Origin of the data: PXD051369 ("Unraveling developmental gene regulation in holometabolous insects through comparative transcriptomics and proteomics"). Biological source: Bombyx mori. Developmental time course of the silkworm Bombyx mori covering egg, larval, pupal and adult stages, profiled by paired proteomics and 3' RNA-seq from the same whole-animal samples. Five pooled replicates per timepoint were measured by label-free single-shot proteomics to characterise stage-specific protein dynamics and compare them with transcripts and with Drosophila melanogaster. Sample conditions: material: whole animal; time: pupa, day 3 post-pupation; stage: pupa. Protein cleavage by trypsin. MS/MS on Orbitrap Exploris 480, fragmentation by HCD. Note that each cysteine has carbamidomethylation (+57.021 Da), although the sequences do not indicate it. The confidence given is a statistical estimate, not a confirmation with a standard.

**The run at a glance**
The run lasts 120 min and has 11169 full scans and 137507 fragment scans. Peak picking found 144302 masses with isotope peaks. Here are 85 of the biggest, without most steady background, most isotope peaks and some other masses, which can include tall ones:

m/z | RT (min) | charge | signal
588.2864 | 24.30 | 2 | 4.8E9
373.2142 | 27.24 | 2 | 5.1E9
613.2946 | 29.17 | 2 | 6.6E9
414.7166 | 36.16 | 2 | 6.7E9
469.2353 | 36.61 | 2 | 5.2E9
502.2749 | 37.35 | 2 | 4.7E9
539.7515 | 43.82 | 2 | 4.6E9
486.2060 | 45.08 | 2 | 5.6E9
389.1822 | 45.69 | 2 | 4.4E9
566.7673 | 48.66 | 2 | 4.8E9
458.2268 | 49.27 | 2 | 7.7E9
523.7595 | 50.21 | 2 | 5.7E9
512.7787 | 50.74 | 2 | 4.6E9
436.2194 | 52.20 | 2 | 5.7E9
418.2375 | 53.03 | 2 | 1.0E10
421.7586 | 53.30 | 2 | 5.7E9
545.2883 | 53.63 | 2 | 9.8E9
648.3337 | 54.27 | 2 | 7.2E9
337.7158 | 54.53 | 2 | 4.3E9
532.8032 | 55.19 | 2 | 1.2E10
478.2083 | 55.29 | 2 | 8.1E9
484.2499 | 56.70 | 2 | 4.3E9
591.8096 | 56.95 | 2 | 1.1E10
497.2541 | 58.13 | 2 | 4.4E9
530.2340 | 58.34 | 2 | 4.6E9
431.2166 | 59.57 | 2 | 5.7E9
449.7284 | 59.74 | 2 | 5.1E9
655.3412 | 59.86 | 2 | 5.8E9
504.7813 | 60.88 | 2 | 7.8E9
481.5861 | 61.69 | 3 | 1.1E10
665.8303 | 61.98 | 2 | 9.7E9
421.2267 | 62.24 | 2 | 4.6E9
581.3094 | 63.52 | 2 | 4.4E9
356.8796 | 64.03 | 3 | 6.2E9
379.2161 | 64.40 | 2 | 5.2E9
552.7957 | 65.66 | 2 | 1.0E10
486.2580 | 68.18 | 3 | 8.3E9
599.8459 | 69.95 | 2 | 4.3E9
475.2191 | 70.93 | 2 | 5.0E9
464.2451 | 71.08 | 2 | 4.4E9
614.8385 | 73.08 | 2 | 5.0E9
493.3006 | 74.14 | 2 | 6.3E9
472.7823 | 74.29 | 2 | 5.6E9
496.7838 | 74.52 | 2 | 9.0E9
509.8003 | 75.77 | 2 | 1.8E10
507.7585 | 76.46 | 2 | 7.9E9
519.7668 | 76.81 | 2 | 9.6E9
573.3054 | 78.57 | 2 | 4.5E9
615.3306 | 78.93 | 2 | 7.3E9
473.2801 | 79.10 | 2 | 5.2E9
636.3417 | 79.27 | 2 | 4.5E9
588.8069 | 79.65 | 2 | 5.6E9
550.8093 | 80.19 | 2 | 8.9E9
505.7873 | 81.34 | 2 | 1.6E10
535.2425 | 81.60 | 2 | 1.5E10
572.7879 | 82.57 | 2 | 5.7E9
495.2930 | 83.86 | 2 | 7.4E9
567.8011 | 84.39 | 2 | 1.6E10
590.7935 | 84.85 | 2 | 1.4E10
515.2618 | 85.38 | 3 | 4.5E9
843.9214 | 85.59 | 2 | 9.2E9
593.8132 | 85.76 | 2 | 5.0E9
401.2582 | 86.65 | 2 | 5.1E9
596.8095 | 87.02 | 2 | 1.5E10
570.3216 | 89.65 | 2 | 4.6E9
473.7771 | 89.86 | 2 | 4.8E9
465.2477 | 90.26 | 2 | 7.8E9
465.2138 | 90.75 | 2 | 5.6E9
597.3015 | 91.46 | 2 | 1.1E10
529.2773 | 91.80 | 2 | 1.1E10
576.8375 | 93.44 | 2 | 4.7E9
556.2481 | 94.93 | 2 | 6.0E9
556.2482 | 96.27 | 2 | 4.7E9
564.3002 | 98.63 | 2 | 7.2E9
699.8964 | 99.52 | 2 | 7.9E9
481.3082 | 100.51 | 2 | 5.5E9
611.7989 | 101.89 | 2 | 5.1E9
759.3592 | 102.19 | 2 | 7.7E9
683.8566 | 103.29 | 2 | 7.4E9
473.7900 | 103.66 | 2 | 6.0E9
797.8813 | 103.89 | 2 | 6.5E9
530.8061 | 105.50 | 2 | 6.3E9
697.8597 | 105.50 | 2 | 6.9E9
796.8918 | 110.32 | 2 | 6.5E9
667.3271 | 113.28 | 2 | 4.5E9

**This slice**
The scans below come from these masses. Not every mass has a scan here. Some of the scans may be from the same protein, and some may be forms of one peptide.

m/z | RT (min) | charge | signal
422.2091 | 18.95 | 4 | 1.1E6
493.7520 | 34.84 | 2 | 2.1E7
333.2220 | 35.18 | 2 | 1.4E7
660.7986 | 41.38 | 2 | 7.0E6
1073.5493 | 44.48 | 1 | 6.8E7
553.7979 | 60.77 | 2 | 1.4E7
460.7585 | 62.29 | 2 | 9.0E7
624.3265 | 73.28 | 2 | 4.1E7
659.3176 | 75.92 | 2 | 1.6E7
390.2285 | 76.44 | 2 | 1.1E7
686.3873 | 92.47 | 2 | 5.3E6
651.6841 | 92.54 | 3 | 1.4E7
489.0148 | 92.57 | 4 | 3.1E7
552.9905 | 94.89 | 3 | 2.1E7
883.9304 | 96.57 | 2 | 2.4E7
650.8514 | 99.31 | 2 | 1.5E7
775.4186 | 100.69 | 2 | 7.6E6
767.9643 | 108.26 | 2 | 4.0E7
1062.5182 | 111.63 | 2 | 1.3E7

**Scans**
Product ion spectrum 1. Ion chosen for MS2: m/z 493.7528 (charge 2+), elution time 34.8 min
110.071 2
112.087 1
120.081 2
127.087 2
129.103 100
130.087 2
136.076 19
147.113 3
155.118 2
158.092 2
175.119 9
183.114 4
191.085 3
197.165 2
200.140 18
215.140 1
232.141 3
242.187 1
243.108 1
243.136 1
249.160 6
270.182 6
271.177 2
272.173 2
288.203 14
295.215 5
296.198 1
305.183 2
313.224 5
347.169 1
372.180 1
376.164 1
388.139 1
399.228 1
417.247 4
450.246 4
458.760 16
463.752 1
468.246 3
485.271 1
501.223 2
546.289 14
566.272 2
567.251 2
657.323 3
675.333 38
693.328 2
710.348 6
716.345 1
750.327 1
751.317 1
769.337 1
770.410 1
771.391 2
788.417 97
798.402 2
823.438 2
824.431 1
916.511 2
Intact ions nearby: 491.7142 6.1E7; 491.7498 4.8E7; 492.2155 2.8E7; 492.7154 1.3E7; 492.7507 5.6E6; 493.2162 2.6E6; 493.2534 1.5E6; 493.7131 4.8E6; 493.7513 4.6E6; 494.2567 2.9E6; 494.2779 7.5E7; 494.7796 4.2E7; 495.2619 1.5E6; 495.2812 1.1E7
Peak identities:
147.113 → y1 +K
305.183 → y3 +GT
468.246 → y4 +Y
710.348 → y6 +NQ
823.438 → y7 +L
129.103 → y1-H2O
130.087 → y1-NH3
693.328 → y6-NH3
347.169 → y6-NH3++
249.160 → a2
136.076 → imm(Y)
Possible sequences:
1. YLNQYGTK: 90%

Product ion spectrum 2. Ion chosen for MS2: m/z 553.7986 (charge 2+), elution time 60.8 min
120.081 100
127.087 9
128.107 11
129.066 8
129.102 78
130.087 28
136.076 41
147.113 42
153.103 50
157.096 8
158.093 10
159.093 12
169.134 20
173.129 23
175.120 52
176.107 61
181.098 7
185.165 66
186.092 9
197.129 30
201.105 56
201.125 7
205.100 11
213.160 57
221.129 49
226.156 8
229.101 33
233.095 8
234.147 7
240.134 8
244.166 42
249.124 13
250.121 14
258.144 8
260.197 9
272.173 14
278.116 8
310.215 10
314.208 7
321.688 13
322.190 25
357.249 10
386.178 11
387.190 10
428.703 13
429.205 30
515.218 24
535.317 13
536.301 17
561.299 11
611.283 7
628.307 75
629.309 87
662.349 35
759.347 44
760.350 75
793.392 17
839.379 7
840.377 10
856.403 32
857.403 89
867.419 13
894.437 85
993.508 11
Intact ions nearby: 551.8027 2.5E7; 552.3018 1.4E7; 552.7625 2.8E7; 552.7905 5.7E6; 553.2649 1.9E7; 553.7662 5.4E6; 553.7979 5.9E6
Peak identities:
175.120 → y1 +R
561.299 → y5
662.349 → y6 +T
793.392 → y7 +M
894.437 → y8 +T
993.508 → y9 +V
213.160 → b2 +IV
314.208 → b3 +T
158.093 → y1-NH3
185.165 → a2
Possible sequences:
1. IVTMTTLGDR: 99%

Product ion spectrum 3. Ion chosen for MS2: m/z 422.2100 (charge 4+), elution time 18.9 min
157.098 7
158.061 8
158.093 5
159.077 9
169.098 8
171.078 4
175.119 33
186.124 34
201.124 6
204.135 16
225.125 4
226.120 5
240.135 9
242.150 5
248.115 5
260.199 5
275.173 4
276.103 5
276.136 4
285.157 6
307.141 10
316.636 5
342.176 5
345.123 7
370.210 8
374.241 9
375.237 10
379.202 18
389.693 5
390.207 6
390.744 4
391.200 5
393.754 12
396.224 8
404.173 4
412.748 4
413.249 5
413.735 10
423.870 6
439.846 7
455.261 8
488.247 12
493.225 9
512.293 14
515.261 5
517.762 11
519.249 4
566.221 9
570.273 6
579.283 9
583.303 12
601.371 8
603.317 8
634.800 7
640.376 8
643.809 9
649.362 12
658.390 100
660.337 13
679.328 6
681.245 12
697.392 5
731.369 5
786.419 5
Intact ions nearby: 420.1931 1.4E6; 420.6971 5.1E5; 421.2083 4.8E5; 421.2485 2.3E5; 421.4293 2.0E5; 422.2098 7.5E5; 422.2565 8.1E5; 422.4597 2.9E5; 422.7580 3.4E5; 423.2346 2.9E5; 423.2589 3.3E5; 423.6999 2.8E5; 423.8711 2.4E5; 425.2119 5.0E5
Peak identities:
175.119 → y1 +R
375.237 → y3 +SL
512.293 → y4 +H
649.362 → y5 +H
786.419 → y6 +H
579.283 → y9++ +ENQ
643.809 → y10++ +E
679.328 → y11++ +A
242.150 → b2 +LQ
158.093 → y1-NH3
570.273 → y9-H2O++
634.800 → y10-H2O++
225.125 → b2-NH3
Possible sequences:
1. LQSAEENQHHHSLR: 99%

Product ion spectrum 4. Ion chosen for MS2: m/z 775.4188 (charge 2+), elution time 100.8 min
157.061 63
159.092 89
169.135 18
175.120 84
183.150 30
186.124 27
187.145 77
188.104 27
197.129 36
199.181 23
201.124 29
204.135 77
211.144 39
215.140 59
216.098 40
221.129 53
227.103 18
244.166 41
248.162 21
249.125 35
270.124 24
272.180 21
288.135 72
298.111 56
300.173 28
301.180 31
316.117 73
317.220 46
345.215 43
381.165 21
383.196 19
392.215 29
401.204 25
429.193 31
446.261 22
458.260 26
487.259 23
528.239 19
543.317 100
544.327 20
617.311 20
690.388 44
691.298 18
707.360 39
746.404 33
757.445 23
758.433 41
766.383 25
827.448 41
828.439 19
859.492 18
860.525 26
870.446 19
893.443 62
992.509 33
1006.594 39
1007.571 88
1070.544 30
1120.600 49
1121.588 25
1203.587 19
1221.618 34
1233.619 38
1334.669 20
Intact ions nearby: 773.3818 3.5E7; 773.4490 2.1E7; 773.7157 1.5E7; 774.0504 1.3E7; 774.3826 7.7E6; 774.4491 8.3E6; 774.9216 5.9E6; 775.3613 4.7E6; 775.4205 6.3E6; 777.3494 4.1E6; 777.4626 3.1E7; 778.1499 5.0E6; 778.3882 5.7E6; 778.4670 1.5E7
Peak identities:
248.162 → y2 +TK
392.215 → y4 +GS
707.360 → y7 +SLD
893.443 → y8 +W
992.509 → y9 +V
1221.618 → y12 +TGA
215.140 → b2 +LT
197.129 → b2-H2O
187.145 → a2
159.092 → imm(W)
Possible sequences:
1. LTLTGAVWSLDGSTK isolated at M+1: 99%

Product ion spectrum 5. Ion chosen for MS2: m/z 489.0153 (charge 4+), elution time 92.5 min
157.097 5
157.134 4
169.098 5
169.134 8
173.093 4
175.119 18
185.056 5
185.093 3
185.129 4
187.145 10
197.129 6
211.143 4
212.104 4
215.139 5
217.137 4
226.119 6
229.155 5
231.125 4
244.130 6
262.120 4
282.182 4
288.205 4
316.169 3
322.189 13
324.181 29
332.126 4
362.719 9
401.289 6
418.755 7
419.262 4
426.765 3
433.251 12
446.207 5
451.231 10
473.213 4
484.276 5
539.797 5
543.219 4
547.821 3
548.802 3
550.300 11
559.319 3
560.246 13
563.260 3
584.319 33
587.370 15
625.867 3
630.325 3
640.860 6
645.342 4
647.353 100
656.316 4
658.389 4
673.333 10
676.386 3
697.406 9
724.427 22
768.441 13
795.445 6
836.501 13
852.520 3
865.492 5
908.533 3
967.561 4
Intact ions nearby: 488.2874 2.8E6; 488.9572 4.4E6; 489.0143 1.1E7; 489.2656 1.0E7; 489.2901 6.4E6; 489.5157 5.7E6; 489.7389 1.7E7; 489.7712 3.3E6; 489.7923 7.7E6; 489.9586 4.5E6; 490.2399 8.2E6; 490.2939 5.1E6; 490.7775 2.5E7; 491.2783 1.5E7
Peak identities:
175.119 → y1 +R
288.205 → y2 +L
401.289 → y3 +L
587.370 → y4 +W
724.427 → y5 +H
362.719 → y5++
852.520 → y6 +K
426.765 → y6++
967.561 → y7 +D
484.276 → y7++
548.802 → y8++ +E
584.319 → y9++ +A
640.860 → y10++ +I
697.406 → y11++ +I
185.093 → b2 +SP
446.207 → b4 +NF
560.246 → b5 +N
673.333 → b6 +I
539.797 → y8-H2O++
543.219 → b5-NH3
656.316 → b6-NH3
157.097 → a2
645.342 → a6
473.213 → internal-PNFN
Possible sequences:
1. SPNFNIIAEDKHWLLR: 99%

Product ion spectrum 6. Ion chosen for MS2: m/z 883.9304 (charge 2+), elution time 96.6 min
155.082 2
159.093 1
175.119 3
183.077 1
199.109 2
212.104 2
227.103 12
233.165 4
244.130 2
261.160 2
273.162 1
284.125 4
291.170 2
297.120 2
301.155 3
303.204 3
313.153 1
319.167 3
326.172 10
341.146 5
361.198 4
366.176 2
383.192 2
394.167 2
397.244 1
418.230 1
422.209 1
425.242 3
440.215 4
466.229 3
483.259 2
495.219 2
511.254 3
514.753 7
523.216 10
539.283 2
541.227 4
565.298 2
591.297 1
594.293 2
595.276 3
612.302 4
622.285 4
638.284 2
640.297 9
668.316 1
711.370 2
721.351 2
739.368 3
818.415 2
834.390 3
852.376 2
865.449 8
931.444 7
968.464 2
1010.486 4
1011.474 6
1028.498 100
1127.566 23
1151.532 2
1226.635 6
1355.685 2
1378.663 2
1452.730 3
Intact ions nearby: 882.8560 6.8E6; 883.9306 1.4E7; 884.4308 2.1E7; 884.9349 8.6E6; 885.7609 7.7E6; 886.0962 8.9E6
Peak identities:
175.119 → y1 +R
361.198 → y2 +W
834.390 → y6
931.444 → y7 +P
1028.498 → y8 +P
514.753 → y8++
1127.566 → y9 +V
1226.635 → y10 +V
1355.685 → y11 +E
1452.730 → y12 +P
541.227 → b6
640.297 → b7 +V
739.368 → b8 +V
1010.486 → y8-H2O
1011.474 → y8-NH3
183.077 → b2-H2O
297.120 → b4-H2O
523.216 → b6-H2O
622.285 → b7-H2O
721.351 → b8-H2O
612.302 → a7
711.370 → a8
155.082 → internal-GP
199.109 → internal-PE-CO
212.104 → internal-GGP
227.103 → internal-PE
284.125 → internal-GPE
326.172 → internal-PEV
341.146 → internal-GGPE
383.192 → internal-GPEV
425.242 → internal-PEVV
159.093 → imm(W)
Possible sequences:
1. EAGGPEVVPPGWTEWR: 99%

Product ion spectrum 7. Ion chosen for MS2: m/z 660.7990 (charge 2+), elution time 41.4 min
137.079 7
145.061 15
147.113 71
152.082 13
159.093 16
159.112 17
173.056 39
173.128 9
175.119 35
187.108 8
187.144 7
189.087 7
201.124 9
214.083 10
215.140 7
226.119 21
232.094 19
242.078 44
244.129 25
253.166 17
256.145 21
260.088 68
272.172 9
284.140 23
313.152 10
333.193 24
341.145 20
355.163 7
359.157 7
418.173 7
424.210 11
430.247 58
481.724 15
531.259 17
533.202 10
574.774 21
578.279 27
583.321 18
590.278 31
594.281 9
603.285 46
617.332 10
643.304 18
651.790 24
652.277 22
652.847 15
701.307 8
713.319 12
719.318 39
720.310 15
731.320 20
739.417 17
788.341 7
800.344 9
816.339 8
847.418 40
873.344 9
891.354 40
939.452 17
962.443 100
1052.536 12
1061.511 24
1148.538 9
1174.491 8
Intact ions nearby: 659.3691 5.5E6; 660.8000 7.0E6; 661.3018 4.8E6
Peak identities:
147.113 → y1 +K
333.193 → y2 +W
430.247 → y3 +P
590.278 → y4 +C
719.318 → y5 +E
847.418 → y6 +K
424.210 → y6++
962.443 → y7 +D
481.724 → y7++
1061.511 → y8 +V
531.259 → y8++
1148.538 → y9 +S
574.774 → y9++
603.285 → y10++ +G
173.056 → b2 +DG
260.088 → b3 +S
359.157 → b4 +V
731.320 → b7 +DKE
891.354 → b8 +C
1174.491 → b10 +PW
701.307 → y5-H2O
594.281 → y10-H2O++
242.078 → b3-H2O
341.145 → b4-H2O
873.344 → b8-H2O
145.061 → a2
232.094 → a3
651.790 → precursor-H2O++
159.112 → internal-SV-CO
187.108 → internal-SV
244.129 → internal-DK
256.145 → internal-PW-CO
284.140 → internal-PW
418.173 → internal-KEC
533.202 → internal-DKEC
159.093 → imm(W)
Possible sequences:
1. DGSVDKECPWK: 99%

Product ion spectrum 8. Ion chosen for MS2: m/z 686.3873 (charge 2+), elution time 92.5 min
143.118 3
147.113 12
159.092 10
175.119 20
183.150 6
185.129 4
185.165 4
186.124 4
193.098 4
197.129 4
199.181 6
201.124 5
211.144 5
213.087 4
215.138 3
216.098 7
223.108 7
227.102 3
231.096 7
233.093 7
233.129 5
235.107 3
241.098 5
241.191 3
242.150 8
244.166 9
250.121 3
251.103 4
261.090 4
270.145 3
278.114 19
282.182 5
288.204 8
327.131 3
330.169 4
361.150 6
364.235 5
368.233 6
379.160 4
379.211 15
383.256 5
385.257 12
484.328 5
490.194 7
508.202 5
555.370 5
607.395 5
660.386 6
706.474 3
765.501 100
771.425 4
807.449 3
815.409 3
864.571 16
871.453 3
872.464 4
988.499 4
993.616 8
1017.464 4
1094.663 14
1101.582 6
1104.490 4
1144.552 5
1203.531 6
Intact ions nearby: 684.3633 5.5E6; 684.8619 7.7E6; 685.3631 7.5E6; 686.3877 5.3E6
Peak identities:
175.119 → y1 +R
288.204 → y2 +L
385.257 → y3 +P
484.328 → y4 +V
555.370 → y5 +A
765.501 → y7 +PL
383.256 → y7++
864.571 → y8 +V
993.616 → y9 +E
1094.663 → y10 +T
278.114 → b2 +YN
379.160 → b3 +T
508.202 → b4 +E
368.233 → y3-NH3
261.090 → b2-NH3
361.150 → b3-H2O
490.194 → b4-H2O
250.121 → a2
183.150 → internal-PL-CO
185.129 → internal-LA
197.129 → internal-VP
211.144 → internal-PL
216.098 → internal-NT
282.182 → internal-PLA
330.169 → internal-TEV
Possible sequences:
1. YNTEVPLAVPLR: 99%

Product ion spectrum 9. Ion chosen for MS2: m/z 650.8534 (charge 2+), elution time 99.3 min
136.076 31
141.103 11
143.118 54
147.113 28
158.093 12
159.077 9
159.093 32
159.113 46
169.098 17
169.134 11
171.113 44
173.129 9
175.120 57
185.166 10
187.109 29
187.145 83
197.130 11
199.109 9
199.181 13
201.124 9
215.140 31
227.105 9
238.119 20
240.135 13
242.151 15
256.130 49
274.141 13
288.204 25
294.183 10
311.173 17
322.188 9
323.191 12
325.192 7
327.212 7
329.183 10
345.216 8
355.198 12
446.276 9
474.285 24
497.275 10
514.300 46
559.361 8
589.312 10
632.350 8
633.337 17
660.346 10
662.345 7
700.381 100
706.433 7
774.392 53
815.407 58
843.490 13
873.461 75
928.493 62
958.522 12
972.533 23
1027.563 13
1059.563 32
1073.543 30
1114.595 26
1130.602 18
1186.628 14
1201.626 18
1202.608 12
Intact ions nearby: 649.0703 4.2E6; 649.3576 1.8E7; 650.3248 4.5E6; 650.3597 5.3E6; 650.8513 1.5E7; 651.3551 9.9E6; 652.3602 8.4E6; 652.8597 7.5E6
Peak identities:
175.120 → y1 +R
288.204 → y2 +L
474.285 → y3 +W
589.312 → y4 +D
660.346 → y5 +A
774.392 → y6 +N
873.461 → y7 +V
972.533 → y8 +V
1059.563 → y9 +S
1130.602 → y10 +A
171.113 → b2 +GL
242.151 → b3 +A
329.183 → b4 +S
158.093 → y1-NH3
311.173 → b4-H2O
143.118 → a2
159.093 → imm(W)
Possible sequences:
1. GLASVVNADWLR: 99%
Apparently also in the isolation window: VSSVLDWPELR (2+), giving b2 187.109, b3 274.141, y4 514.300, y5 700.381, y6 815.407, y7 928.493, y8 1027.563, y9 1114.595, y10 1201.626

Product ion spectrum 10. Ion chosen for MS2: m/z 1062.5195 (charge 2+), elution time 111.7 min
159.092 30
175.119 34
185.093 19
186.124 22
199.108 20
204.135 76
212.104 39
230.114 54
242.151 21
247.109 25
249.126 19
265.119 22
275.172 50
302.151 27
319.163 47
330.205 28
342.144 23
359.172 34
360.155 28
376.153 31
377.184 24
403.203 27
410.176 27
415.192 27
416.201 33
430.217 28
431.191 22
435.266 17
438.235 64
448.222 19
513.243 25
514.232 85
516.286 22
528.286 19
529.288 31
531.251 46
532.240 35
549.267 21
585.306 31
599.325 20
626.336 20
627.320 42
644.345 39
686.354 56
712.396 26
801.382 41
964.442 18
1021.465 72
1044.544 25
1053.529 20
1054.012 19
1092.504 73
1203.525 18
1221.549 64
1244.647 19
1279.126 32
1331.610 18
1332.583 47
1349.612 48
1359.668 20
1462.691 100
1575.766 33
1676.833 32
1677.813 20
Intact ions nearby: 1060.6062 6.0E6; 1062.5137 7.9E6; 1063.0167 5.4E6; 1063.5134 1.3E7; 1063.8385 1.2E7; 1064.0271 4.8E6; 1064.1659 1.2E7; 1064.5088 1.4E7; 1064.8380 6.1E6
Peak identities:
204.135 → y2 +GK
275.172 → y3 +A
438.235 → y4 +Y
585.306 → y5 +F
686.354 → y6 +T
801.382 → y7 +D
964.442 → y8 +Y
1021.465 → y9 +G
1092.504 → y10 +A
1221.549 → y11 +E
1349.612 → y12 +Q
1462.691 → y13 +L
1575.766 → y14 +I
1676.833 → y15 +T
230.114 → b2 +QT
377.184 → b3 +F
448.222 → b4 +A
549.267 → b5 +T
186.124 → y2-H2O
1332.583 → y12-NH3
212.104 → b2-H2O
359.172 → b3-H2O
360.155 → b3-NH3
431.191 → b4-NH3
532.240 → b5-NH3
644.345 → b6-H2O
1054.012 → precursor-NH3++
242.151 → internal-LQ
249.126 → internal-TF
Possible sequences:
1. QTFATILQEAGYDTFYAGK: 99%

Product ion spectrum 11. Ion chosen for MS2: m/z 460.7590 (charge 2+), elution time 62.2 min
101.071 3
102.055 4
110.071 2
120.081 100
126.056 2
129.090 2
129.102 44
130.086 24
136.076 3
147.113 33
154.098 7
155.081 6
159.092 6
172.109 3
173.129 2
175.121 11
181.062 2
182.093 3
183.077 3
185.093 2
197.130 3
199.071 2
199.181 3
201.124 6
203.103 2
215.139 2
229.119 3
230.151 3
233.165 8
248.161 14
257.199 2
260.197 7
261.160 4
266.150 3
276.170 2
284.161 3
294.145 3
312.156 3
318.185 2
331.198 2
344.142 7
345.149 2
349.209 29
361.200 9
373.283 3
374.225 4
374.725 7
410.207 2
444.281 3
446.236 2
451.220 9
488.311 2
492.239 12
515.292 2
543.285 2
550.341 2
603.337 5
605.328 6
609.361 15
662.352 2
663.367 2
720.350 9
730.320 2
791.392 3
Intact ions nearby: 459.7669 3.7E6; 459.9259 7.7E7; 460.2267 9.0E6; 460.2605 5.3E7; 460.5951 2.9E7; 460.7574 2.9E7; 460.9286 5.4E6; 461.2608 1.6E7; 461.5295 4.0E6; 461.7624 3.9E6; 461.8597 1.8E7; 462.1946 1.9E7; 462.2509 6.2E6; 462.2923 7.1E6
Peak identities: none made
Possible sequences: no reliable match

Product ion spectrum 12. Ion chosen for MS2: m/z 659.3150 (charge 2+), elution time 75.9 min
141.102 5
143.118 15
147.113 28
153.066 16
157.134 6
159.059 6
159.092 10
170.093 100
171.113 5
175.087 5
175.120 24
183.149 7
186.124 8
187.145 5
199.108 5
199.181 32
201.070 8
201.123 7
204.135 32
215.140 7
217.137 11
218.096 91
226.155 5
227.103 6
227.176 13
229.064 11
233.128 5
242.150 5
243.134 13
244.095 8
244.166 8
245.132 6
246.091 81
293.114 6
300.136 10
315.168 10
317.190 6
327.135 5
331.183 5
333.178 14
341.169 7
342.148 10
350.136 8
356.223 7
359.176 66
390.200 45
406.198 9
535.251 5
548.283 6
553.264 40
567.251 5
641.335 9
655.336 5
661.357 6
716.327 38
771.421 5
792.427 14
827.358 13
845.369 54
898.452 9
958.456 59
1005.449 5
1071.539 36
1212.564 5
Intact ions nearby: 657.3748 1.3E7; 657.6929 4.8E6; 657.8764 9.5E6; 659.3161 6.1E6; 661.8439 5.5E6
Peak identities:
147.113 → y1 +K
204.135 → y2 +G
333.178 → y3 +E
390.200 → y4 +G
553.264 → y5 +Y
716.327 → y6 +Y
845.369 → y7 +E
958.456 → y8 +I
1071.539 → y9 +L
246.091 → b2 +NM
359.176 → b3 +L
186.124 → y2-H2O
315.168 → y3-H2O
535.251 → y5-H2O
827.358 → y7-H2O
229.064 → b2-NH3
341.169 → b3-H2O
342.148 → b3-NH3
218.096 → a2
331.183 → a3
199.181 → internal-LI-CO
215.140 → internal-IE-CO
217.137 → internal-ML-CO
227.176 → internal-LI
243.134 → internal-IE
244.095 → internal-GEG
245.132 → internal-ML
293.114 → internal-EY
327.135 → internal-YY
350.136 → internal-YGE
406.198 → internal-IEY
Possible sequences:
1. NMLIEYYGEGK isolated at M+1: 99%

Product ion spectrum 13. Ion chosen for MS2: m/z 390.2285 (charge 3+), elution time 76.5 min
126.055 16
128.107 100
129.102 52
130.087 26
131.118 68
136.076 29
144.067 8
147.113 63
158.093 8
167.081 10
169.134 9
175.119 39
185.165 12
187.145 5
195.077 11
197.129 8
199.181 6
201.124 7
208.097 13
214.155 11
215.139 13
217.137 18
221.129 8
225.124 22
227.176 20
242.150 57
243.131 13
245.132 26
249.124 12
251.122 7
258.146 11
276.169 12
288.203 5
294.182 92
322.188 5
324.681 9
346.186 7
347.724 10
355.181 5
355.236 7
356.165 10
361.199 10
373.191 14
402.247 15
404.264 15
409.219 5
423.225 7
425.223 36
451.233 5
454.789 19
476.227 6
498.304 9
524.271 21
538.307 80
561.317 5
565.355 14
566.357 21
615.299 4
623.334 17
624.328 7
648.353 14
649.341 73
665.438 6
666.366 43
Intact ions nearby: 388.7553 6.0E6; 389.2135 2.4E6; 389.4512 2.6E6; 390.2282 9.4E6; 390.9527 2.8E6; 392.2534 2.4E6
Peak identities: none made
Possible sequences: none found

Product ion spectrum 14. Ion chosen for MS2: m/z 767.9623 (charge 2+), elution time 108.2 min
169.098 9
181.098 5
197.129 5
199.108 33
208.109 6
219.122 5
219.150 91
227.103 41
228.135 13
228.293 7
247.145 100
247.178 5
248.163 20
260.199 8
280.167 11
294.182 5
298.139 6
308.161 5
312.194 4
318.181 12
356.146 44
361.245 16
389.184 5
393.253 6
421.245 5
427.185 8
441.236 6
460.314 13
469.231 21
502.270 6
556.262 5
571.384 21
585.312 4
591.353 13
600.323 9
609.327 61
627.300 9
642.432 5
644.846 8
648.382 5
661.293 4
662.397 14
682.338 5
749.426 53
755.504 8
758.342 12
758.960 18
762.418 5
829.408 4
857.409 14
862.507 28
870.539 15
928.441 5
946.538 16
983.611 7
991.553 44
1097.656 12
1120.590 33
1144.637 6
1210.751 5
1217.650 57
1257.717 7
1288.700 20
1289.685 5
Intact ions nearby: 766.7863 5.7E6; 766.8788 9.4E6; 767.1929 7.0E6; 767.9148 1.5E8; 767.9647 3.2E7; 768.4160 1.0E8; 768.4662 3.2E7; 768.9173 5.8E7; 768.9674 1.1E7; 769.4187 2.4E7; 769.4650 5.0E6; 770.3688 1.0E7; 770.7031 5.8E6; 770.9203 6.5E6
Peak identities:
260.199 → y2 +IK
571.384 → y5 +PTI
755.504 → y7 +LA
870.539 → y8 +D
983.611 → y9 +I
1097.656 → y10 +N
1210.751 → y11 +L
208.109 → b2-H2O
308.161 → b3-NH3
421.245 → b4-NH3
648.382 → b6-NH3
762.418 → b7-H2O
946.538 → b9-H2O
1144.637 → b11-H2O
1257.717 → b12-H2O
758.960 → precursor-H2O++
Possible sequences:
1. QPVLNIDLAPTIIK: 90%
Apparently also in the isolation window: VFAPEEISAMVLTK (2+), giving b2 247.145, y2 248.163, b3 318.181, y3 361.245, y4 460.314, y5 591.353, y6 662.397, y7 749.426, y8 862.507, y9 991.553, y10 1120.590, y11 1217.650

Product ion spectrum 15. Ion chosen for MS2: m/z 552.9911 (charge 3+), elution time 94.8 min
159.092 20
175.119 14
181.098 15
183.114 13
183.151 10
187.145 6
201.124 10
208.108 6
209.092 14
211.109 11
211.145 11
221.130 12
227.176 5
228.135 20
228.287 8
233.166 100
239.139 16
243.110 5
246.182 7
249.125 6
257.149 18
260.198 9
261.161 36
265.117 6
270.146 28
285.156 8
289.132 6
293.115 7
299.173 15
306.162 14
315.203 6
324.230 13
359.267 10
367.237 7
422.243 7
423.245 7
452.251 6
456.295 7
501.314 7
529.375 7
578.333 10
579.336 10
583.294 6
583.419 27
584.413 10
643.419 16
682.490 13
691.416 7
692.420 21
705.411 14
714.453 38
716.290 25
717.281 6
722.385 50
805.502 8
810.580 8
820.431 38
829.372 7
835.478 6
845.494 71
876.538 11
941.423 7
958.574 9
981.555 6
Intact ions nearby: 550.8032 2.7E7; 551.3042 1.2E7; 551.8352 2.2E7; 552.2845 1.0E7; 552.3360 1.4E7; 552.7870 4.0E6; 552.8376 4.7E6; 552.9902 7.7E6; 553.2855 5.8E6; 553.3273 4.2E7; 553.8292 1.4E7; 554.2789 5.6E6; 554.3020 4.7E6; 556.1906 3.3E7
Peak identities:
260.198 → y2 +IK
187.145 → y3++ +L
583.419 → y5 +PL
682.490 → y6 +V
810.580 → y7 +K
208.108 → b2-H2O
209.092 → b2-NH3
716.290 → b6-H2O
717.281 → b6-NH3
829.372 → b7-H2O
Possible sequences:
1. QPYETDIKVPLLIK: 90%
Apparently also in the isolation window: FLMANGLLVK (2+), giving y2 246.182, b2 261.161, y3 359.267, y5 529.375, y6 643.419, y7 714.453, y8 845.494, y9 958.574

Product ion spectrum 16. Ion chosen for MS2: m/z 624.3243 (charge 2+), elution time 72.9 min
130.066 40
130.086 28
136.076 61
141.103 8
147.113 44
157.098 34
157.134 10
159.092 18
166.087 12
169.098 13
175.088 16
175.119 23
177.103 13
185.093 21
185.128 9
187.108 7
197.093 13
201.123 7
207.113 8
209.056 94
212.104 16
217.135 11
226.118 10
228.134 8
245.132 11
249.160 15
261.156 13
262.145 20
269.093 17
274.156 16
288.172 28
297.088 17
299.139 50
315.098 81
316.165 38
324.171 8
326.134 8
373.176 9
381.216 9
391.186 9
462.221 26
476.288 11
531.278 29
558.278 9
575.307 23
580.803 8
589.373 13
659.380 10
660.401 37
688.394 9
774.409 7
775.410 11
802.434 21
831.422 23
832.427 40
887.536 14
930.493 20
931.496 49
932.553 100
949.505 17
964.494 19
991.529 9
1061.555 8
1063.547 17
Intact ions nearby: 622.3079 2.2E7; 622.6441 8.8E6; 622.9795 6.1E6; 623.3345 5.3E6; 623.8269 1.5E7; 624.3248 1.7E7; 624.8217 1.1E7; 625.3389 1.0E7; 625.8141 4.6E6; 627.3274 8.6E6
Peak identities:
147.113 → y1 +K
391.186 → y3 +ED
462.221 → y4 +A
575.307 → y5 +I
688.394 → y6 +I
802.434 → y7 +N
949.505 → y8 +F
1063.547 → y9 +N
580.803 → y10++ +P
185.093 → b2 +SP
299.139 → b3 +N
130.086 → y1-NH3
373.176 → y3-H2O
558.278 → y5-NH3
931.496 → y8-H2O
157.098 → a2
Possible sequences:
1. SPNFNIIAEDK: 90%

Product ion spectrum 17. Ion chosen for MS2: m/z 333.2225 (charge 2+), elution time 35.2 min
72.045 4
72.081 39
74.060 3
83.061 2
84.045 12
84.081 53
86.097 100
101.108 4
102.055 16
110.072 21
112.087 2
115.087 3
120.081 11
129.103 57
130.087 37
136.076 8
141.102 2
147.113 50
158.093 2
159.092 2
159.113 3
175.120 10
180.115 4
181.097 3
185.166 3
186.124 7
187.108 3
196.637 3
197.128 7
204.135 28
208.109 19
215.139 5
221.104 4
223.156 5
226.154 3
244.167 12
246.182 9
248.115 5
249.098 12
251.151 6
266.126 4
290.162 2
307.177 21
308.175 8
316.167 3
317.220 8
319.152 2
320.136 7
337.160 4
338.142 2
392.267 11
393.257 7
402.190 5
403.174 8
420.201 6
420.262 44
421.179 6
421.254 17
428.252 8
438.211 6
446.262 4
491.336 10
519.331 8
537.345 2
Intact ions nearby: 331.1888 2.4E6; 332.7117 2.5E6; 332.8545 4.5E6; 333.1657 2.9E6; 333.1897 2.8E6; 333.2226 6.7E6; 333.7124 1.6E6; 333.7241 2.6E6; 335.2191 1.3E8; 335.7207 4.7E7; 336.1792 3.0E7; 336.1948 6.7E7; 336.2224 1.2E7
Peak identities: none made
Possible sequences: not identified

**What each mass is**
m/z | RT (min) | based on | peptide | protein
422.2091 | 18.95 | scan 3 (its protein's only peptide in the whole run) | LQSAEENQHHHSLR | Nuclear inhibitor of protein phosphatase 1 (A0A8R1WEW6) (rests on one peptide)
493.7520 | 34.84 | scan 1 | YLNQYGTK | Sulfatase N-terminal domain-containing protein (A0A8R2HS52)
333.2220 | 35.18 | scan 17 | unassigned | -
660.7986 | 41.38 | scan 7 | DGSVDKECPWK | Sulfatase N-terminal domain-containing protein (A0A8R2HS52)
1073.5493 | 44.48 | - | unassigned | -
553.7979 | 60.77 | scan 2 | IVTMTTLGDR | hydroxymethylbilane synthase (A0A8R1WF70)
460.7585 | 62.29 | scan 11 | unassigned | -
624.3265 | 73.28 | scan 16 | SPNFNIIAEDK | Sulfatase N-terminal domain-containing protein (A0A8R2HS52)
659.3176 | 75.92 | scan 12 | NMLIEYYGEGK isolated at M+1 | Sulfatase N-terminal domain-containing protein (A0A8R2HS52)
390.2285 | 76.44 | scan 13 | unassigned | -
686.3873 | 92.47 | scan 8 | YNTEVPLAVPLR | Ubiquitin-protein ligase E3C (A0A8R2AMY5)
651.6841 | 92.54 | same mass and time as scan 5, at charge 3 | SPNFNIIAEDKHWLLR | Sulfatase N-terminal domain-containing protein (A0A8R2HS52)
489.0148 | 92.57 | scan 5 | SPNFNIIAEDKHWLLR | Sulfatase N-terminal domain-containing protein (A0A8R2HS52)
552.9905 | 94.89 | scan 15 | QPYETDIKVPLLIK | Sulfatase N-terminal domain-containing protein (A0A8R2HS52)
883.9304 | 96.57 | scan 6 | EAGGPEVVPPGWTEWR | Sulfatase N-terminal domain-containing protein (A0A8R2HS52)
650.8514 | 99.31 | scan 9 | GLASVVNADWLR | Ubiquitin-protein ligase E3C (A0A8R2AMY5)
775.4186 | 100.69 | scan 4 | LTLTGAVWSLDGSTK isolated at M+1 | hydroxymethylbilane synthase (A0A8R1WF70)
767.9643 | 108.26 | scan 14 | QPVLNIDLAPTIIK | Sulfatase N-terminal domain-containing protein (A0A8R2HS52)
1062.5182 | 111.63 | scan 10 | QTFATILQEAGYDTFYAGK | Sulfatase N-terminal domain-containing protein (A0A8R2HS52)

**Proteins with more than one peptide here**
- Scans 1, 5, 6, 7, 10, 12, 14, 15 and 16: 9 peptides of Sulfatase N-terminal domain-containing protein (101745680, A0A8R2HS52). These scans cover residues 103-145, 224-239, 310-323, 335-348 and 374-395 of its 498 residues.
- Scans 2 and 4: 2 peptides of hydroxymethylbilane synthase (A0A8R1WF70). These scans cover residues 41-50 and 269-283 of its 407 residues.
- Scans 8 and 9: 2 peptides of Ubiquitin-protein ligase E3C (A0A8R2AMY5). These scans cover residues 147-158 and 943-954 of its 1083 residues.